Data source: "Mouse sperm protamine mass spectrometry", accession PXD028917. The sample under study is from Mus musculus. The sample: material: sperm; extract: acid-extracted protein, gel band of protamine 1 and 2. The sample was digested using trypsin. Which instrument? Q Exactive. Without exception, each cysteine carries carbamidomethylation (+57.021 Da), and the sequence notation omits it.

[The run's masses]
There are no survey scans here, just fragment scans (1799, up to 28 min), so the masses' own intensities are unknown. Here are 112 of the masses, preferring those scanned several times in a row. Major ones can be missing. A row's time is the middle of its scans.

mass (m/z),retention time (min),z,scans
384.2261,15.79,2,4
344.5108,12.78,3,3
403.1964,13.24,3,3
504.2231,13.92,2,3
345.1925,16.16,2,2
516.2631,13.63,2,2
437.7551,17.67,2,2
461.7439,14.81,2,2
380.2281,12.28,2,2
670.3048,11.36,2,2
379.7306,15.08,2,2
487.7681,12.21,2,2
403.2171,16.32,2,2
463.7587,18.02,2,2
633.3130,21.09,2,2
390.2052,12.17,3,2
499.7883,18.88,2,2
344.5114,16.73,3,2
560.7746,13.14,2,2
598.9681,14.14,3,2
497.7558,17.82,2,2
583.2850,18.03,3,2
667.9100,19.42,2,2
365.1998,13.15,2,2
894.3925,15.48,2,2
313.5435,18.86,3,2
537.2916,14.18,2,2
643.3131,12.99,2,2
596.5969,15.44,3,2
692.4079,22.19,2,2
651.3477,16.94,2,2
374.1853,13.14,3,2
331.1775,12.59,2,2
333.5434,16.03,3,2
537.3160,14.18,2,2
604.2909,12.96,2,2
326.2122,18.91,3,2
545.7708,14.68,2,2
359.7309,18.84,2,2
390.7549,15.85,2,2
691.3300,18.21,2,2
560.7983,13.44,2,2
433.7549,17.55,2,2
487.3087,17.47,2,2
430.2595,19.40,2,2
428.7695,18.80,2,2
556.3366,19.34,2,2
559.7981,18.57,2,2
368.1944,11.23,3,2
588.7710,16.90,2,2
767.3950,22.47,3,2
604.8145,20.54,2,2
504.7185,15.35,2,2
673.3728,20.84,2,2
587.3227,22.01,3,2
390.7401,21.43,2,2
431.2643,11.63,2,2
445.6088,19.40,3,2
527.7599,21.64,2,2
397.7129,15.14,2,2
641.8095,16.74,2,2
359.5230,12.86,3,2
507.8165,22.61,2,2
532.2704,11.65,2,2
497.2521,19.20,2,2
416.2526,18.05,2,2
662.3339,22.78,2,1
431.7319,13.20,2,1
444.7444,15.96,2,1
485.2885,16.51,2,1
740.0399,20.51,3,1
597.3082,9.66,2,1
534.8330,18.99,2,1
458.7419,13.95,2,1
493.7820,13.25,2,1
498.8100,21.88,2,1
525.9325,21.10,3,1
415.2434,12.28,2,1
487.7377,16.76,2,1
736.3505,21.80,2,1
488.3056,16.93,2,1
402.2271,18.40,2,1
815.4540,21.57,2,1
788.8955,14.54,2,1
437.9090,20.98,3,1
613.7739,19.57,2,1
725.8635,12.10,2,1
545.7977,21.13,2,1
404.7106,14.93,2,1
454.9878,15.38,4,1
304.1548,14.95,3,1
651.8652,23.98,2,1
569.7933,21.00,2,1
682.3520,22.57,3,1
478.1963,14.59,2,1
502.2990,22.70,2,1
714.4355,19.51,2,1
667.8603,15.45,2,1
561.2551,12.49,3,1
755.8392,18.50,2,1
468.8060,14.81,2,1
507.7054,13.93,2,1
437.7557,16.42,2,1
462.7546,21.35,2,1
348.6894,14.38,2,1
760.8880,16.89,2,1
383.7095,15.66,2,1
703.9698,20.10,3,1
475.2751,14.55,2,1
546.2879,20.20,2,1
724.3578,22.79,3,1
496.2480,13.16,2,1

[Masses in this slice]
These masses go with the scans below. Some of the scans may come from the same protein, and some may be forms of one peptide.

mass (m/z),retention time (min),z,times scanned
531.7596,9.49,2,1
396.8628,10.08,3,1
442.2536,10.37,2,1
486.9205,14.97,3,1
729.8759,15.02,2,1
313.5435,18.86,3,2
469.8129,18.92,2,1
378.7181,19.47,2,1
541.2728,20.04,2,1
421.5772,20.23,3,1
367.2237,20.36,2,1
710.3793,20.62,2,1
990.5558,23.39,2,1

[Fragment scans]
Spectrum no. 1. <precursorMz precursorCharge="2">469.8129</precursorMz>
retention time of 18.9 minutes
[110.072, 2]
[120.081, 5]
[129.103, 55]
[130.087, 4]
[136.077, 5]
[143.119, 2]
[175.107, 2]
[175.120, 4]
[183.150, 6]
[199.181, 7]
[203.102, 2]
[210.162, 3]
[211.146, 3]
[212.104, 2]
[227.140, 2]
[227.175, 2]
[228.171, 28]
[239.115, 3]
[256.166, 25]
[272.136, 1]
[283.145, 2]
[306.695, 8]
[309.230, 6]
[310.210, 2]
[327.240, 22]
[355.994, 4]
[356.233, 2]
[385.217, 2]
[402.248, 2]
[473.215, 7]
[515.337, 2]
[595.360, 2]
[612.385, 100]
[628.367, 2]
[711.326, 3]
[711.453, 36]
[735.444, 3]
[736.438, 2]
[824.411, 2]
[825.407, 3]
Call: VKVPILNR
Match probability: 0.98
From: Protein SPMIP9 (Spmip9, Q9DAG4)
Assigned peaks:
175.120,y1+
199.181,int IL-CO
210.162,b2-H2O+
211.146,b2-NH3+
227.175,int IL
228.171,b2+
272.136,y2-NH3+
306.695,y5++
309.230,b3-H2O+
310.210,b3-NH3+
327.240,b3+
356.233,y6++
385.217,y3-NH3+
402.248,y3+
515.337,y4+
595.360,y5-NH3+
612.385,y5+
711.453,y6+

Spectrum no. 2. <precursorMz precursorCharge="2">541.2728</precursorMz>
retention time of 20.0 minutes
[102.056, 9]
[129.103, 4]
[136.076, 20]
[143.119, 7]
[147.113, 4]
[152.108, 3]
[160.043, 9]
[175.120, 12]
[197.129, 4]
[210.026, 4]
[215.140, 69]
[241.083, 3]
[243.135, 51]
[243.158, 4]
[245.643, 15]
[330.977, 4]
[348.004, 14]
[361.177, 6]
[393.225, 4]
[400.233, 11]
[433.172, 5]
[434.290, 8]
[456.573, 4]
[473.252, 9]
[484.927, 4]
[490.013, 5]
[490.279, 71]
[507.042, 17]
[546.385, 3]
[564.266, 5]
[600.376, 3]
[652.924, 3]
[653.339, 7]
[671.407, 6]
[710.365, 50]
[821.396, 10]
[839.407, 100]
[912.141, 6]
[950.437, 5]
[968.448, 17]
Call: LEEGYPAFR
Match probability: 0.99
From: Protein SPMIP9 (Spmip9, Q9DAG4)
Assigned peaks:
102.056,immonium E
136.076,immonium Y
175.120,y1+
215.140,a2+
243.135,b2+
245.643,y4++
393.225,y3+
473.252,y4-NH3+
490.279,y4+
653.339,y5+
710.365,y6+
821.396,y7-H2O+
839.407,y7+
950.437,y8-H2O+
968.448,y8+

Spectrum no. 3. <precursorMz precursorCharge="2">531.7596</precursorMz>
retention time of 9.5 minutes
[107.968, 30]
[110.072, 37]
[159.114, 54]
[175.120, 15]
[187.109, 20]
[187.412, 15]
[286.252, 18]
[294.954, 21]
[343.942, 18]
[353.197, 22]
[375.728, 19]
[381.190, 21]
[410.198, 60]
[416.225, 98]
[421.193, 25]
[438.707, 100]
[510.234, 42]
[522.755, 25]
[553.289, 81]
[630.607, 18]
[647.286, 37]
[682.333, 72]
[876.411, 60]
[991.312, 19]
Call: SVGHEHPGSR
Match probability: 0.99
From: Myeloid leukemia factor 1 (Mlf1, Q9QWV4)
Assigned peaks:
110.072,immonium H
159.114,a2+
175.120,y1+
187.109,b2+
353.197,a4+
381.190,b4+
410.198,y7++
416.225,y4+
438.707,y8++
510.234,b5+
522.755,p-H2O++
553.289,y5+
647.286,b6+
682.333,y6+
876.411,y8+

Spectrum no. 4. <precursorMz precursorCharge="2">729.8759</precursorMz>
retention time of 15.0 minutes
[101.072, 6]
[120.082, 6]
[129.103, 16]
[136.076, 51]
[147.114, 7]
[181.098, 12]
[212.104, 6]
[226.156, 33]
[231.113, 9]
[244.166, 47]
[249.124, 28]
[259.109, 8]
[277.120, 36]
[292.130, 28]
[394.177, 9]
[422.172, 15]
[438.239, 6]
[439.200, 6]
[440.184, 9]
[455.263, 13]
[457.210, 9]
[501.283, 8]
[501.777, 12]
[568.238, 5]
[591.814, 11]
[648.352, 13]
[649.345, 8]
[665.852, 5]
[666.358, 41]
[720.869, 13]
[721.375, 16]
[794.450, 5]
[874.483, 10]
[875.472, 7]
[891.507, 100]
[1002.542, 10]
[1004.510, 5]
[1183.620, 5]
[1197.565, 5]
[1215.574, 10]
Call: EFYQPKPNPNPK
Match probability: 0.99
From: Protein SPMIP9 (Spmip9, Q9DAG4)
Assigned peaks:
101.072,immonium Q
120.082,immonium F
129.103,y1-H2O+
136.076,immonium Y
147.114,y1+
212.104,int PN
226.156,y2-H2O+
244.166,y2+
249.124,a2+
259.109,b2-H2O+
277.120,b2+
292.130,int YQ
422.172,b3-H2O+
438.239,y4-NH3+
439.200,int FYQ
440.184,b3+
455.263,y4+
501.777,y9-NH3++
568.238,b4+
591.814,y10++
648.352,int PKPNPN
666.358,y6+
720.869,p-H2O++
721.375,p-H2O++ 13C
794.450,y7+
874.483,y8-NH3+
891.507,y8+
1002.542,y9-NH3+
1197.565,b10-H2O+
1215.574,b10+

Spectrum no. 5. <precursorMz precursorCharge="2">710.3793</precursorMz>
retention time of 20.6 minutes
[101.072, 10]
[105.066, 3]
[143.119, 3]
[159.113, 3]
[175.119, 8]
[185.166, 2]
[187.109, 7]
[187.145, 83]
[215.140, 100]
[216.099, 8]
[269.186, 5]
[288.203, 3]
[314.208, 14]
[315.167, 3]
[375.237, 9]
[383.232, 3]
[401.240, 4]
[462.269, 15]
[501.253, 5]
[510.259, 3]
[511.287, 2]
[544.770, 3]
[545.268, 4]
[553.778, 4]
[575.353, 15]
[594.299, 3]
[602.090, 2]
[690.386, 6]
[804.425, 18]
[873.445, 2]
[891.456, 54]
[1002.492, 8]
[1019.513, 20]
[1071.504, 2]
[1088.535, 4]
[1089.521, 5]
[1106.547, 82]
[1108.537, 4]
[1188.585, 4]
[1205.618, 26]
Call: TLVSQSNDLSSLR
Match probability: 0.99
From: Sperm acrosome-associated protein 9 (Spaca9, Q7TPM5)
Assigned peaks:
101.072,immonium Q
159.113,int VS-CO
175.119,y1+
187.109,int VS
187.145,a2+
215.140,b2+
216.099,int SQ
288.203,y2+
314.208,b3+
315.167,int VSQ
375.237,y3+
383.232,b4-H2O+
401.240,b4+
462.269,y4+
501.253,y9-H2O++
510.259,y9++
511.287,b5-H2O+
544.770,y10-H2O++
545.268,y10-NH3++
553.778,y10++
575.353,y5+
690.386,y6+
804.425,y7+
873.445,y8-H2O+
891.456,y8+
1002.492,y9-NH3+
1019.513,y9+
1088.535,y10-H2O+
1089.521,y10-NH3+
1106.547,y10+
1188.585,y11-NH3+
1205.618,y11+

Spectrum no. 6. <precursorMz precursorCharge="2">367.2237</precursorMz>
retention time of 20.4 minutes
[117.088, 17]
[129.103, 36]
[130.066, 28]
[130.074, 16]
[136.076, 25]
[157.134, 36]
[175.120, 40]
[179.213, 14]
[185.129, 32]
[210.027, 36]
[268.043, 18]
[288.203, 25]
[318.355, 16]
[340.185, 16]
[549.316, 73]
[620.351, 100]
Call: LAGFLGR
Match probability: 0.85
From: Iron-sulfur cluster co-chaperone protein HscB (Hscb, Q8K3A0)
Assigned peaks:
157.134,a2+
175.120,y1+
185.129,b2+
549.316,y5+
620.351,y6+

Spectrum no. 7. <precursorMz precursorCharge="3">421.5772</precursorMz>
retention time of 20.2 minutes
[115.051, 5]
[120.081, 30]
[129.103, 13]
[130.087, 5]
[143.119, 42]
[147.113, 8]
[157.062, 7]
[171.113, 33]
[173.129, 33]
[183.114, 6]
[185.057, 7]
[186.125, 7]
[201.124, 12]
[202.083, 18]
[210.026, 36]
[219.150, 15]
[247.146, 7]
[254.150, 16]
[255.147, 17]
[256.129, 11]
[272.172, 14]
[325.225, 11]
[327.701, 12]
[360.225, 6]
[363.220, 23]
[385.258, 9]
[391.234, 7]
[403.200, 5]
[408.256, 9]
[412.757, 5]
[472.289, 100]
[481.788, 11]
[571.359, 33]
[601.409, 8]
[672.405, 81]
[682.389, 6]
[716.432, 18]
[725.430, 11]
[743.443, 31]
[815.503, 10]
Call: SNVFVDKLNVK
Match probability: 0.99
From: Myeloid leukemia factor 1 (Mlf1, Q9QWV4)
Assigned peaks:
120.081,immonium F
129.103,y1-H2O+
130.087,y1-NH3+
147.113,y1+
185.057,b2-NH3+
202.083,b2+
360.225,y3+
408.256,y7++
481.788,y8++
601.409,y5+
716.432,y6+
815.503,y7+

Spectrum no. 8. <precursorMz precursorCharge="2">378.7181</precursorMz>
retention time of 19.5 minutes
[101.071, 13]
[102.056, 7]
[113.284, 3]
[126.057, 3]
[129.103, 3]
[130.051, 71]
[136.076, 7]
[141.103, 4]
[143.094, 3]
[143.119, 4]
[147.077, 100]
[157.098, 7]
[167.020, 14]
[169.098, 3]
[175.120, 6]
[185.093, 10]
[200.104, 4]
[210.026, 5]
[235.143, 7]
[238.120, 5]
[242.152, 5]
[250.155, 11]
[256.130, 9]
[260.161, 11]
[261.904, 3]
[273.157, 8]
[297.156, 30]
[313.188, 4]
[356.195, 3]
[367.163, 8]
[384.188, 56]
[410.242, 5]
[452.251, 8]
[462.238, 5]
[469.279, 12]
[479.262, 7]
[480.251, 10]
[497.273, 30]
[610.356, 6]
Call: SPAQILQ
Match probability: 0.95
From: Kappa-casein (CSN3, P02668, Bos taurus), a common contaminant
Assigned peaks:
101.071,immonium Q
130.051,y1-NH3+
141.103,int PA-CO
147.077,y1+
157.098,a2+
169.098,int PA
185.093,b2+
200.104,int AQ
238.120,b3-H2O+
242.152,y2-H2O+
256.130,b3+
260.161,y2+
297.156,int PAQ
313.188,int AQI
356.195,a4+
367.163,b4-NH3+
384.188,b4+
410.242,int PAQI
469.279,a5+
479.262,b5-H2O+
480.251,b5-NH3+
497.273,b5+
610.356,b6+

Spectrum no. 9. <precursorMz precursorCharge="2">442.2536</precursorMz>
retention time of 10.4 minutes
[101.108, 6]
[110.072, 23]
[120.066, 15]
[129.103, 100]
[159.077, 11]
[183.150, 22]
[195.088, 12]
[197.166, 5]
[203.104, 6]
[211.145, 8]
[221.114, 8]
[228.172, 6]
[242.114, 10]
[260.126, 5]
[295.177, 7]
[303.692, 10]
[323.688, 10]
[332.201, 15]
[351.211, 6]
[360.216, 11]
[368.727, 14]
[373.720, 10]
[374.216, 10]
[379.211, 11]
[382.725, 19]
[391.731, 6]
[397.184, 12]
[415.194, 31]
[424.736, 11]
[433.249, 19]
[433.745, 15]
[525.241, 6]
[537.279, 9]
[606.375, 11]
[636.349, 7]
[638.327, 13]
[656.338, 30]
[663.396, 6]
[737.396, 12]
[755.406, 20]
Call: KVLQHGTT
Match probability: 0.99
From: Sperm acrosome-associated protein 9 (Spaca9, Q7TPM5)
Assigned peaks:
101.108,a1+
110.072,immonium H
120.066,y1+
159.077,int GT
195.088,int HG
203.104,y2-H2O+
211.145,b2-NH3+
221.114,y2+
228.172,b2+
260.126,y3-H2O+
295.177,b5-NH3++
303.692,b5++
323.688,b6-NH3++
332.201,b6++
373.720,b7-H2O++
374.216,b7-NH3++
379.211,int LQH
382.725,b7++
397.184,y4-H2O+
415.194,y4+
433.249,p-H2O++
433.745,p-NH3++
525.241,y5-H2O+
606.375,b5+
638.327,y6-H2O+
656.338,y6+
663.396,b6+
737.396,y7-H2O+
755.406,y7+

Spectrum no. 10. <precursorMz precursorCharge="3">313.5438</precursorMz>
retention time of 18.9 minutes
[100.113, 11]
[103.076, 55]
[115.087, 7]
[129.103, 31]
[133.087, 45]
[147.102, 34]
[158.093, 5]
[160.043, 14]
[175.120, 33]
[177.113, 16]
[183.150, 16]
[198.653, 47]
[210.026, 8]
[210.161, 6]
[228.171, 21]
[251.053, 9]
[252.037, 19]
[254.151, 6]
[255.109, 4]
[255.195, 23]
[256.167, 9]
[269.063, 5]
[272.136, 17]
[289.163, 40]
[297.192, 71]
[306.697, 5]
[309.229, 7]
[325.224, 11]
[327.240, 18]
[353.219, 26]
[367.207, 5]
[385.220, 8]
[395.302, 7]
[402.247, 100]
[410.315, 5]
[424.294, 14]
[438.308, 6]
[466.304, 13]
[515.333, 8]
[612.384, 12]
The same neutral mass as scan 1, in a different charge state and at about the same time. The peaks in common include scan 1's b2+, b3+, y1+, y3+, y4+, y5+ and y5++.
Call: VKVPILNR
Match probability: 0.99
From: Protein SPMIP9 (Spmip9, Q9DAG4)
Assigned peaks:
158.093,y1-NH3+
175.120,y1+
210.161,b2-H2O+
228.171,b2+
272.136,y2-NH3+
289.163,y2+
306.697,y5++
309.229,b3-H2O+
325.224,int KVP
327.240,b3+
385.220,y3-NH3+
402.247,y3+
424.294,b4+
438.308,int KVPI
515.333,y4+
612.384,y5+

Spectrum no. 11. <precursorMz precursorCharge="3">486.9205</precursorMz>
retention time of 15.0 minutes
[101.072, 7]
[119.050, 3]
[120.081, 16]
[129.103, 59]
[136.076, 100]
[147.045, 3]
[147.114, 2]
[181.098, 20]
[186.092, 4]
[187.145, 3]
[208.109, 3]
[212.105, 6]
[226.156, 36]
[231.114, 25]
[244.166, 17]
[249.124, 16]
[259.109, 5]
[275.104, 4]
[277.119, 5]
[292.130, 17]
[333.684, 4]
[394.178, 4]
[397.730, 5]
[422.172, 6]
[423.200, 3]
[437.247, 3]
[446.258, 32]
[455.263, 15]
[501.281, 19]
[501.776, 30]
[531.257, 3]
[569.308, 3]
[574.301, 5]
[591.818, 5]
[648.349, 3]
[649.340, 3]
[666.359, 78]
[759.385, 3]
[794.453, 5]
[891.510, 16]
Same neutral mass as scan 4, in a different charge state and at about the same time. Recurring here: scan 4's b2+, y1+, y2+, y4+, y6+, y7+, y8+ and y10++.
Call: EFYQPKPNPNPK
Match probability: 0.99
From: Protein SPMIP9 (Spmip9, Q9DAG4)
Assigned peaks:
101.072,immonium Q
120.081,immonium F
129.103,y1-H2O+
136.076,immonium Y
147.114,y1+
212.105,int PN
226.156,y2-H2O+
244.166,y2+
249.124,a2+
259.109,b2-H2O+
277.119,b2+
292.130,int YQ
333.684,y6++
397.730,y7++
422.172,b3-H2O+
423.200,int PNPN
446.258,y8++
455.263,y4+
501.776,y9-NH3++
569.308,y5+
591.818,y10++
648.349,int PKPNPN
649.340,y6-NH3+
666.359,y6+
794.453,y7+
891.510,y8+

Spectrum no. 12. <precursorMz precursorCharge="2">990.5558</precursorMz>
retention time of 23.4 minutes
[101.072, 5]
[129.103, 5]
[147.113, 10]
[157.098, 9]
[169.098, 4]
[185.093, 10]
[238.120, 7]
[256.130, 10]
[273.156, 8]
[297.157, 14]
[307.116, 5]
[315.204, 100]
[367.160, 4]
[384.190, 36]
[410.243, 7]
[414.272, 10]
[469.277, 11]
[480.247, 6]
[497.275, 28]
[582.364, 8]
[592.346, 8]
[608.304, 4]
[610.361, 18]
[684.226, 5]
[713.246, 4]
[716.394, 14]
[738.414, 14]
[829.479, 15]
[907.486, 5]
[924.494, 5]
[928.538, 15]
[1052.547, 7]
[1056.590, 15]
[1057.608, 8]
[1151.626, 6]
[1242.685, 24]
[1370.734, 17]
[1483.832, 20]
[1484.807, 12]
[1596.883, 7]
Compared with scan 8, this peptide measures about 1223.68 Da heavier. Recurring here: scan 8's b2+, b3+, b4+, b5+ and b6+. Shifted by that mass: scan 8's y1+ to 1370.734 (y12+ here), y2+ to 1483.832 (y13+ here).
Call: SPAQILQWQVLSNTVPAK
Match probability: 0.99
From: Kappa-casein (CSN3, P02668, Bos taurus), a common contaminant
Assigned peaks:
101.072,immonium Q
129.103,y1-H2O+
147.113,y1+
157.098,a2+
169.098,int PA
185.093,b2+
238.120,b3-H2O+
256.130,b3+
297.157,int PAQ
315.204,y3+
367.160,b4-NH3+
384.190,b4+
410.243,int PAQI
414.272,y4+
469.277,a5+
480.247,b5-NH3+
497.275,b5+
582.364,a6+
592.346,b6-H2O+
610.361,b6+
716.394,y7+
738.414,b7+
829.479,y8+
924.494,b8+
928.538,y9+
1052.547,b9+
1056.590,y10+
1151.626,b10+
1242.685,y11+
1370.734,y12+
1483.832,y13+

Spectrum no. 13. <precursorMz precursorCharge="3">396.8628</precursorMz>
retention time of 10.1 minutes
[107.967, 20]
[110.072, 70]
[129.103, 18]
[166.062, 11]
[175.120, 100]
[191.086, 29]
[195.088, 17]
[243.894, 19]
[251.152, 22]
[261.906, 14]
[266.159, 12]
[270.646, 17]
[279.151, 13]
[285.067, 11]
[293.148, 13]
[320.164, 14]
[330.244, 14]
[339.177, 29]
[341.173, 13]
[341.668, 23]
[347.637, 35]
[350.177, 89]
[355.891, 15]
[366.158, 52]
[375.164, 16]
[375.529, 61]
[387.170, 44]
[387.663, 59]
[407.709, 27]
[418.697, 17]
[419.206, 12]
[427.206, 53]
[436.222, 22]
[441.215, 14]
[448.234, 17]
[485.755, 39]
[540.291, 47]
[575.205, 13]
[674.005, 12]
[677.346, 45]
Call: M[Oxidation]AVGHHIHDR
Match probability: 0.99
From: Myeloid leukemia factor 1 (Mlf1, Q9QWV4)
Assigned peaks:
110.072,immonium H
175.120,y1+
191.086,a2+
195.088,int GH
251.152,int HI
270.646,y4++
339.177,y5++
375.164,b4+
375.529,p-CH4SO+++
407.709,y6++
427.206,y3+
436.222,y7++
441.215,b8-H2O++
448.234,b5-CH4SO+
485.755,y8++
540.291,y4+
677.346,y5+

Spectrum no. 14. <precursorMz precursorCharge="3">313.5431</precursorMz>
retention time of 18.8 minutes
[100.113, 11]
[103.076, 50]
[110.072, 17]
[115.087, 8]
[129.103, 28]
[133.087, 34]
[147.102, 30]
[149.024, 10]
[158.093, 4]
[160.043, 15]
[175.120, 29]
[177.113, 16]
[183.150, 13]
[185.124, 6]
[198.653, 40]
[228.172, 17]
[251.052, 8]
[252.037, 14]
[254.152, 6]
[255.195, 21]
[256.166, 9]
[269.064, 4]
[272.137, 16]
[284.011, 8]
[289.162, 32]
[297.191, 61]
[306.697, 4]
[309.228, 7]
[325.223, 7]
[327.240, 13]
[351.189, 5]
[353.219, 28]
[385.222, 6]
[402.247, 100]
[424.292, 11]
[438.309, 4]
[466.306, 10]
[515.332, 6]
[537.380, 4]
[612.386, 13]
The same precursor as scan 10 and at about the same time. Recurring here: scan 10's b3+, b4+, y1+, y2+, y3+, y4+, y5+ and y5++.
Call: VKVPILNR
Match probability: 0.90
From: Protein SPMIP9 (Spmip9, Q9DAG4)
Assigned peaks:
158.093,y1-NH3+
175.120,y1+
228.172,b2+
272.137,y2-NH3+
289.162,y2+
306.697,y5++
309.228,b3-H2O+
325.223,int KVP
327.240,b3+
385.222,y3-NH3+
402.247,y3+
424.292,b4+
438.309,int KVPI
515.332,y4+
537.380,b5+
612.386,y5+

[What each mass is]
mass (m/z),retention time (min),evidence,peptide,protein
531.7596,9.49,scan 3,SVGHEHPGSR,Mlf1
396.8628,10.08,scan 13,M[Oxidation]AVGHHIHDR,Mlf1
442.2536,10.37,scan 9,KVLQHGTT,Spaca9
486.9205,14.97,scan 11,EFYQPKPNPNPK,Spmip9
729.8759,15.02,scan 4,EFYQPKPNPNPK,Spmip9
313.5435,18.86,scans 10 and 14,VKVPILNR,Spmip9
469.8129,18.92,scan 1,VKVPILNR,Spmip9
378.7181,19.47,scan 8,SPAQILQ,"CSN3 of Bos taurus, a contaminant"
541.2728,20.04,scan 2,LEEGYPAFR,Spmip9
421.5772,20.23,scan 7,SNVFVDKLNVK,Mlf1
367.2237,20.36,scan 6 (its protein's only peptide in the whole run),LAGFLGR,Hscb (rests on one peptide)
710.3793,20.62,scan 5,TLVSQSNDLSSLR,Spaca9
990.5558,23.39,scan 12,SPAQILQWQVLSNTVPAK,"CSN3 of Bos taurus, a contaminant"

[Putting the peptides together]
- Scans 1, 2, 4, 10, 11 and 14: 3 peptides of Protein SPMIP9 (Spmip9, Q9DAG4). These scans cover residues 52-72 and 164-171 of its 180 residues.
- Scans 3, 7 and 13: 3 peptides of Myeloid leukemia factor 1 (Mlf1, Q9QWV4). These scans cover residues 154-163, 219-228 and 248-258 of its 267 residues.
- Scans 5 and 9: 2 peptides of Sperm acrosome-associated protein 9 (Spaca9, Q7TPM5). These scans cover residues 102-114 and 161-168 of its 168 residues.
- Scans 8 and 12: 2 peptides of Kappa-casein (CSN3, P02668, Bos taurus), a common contaminant. These scans cover residues 90-107 of its 190 residues.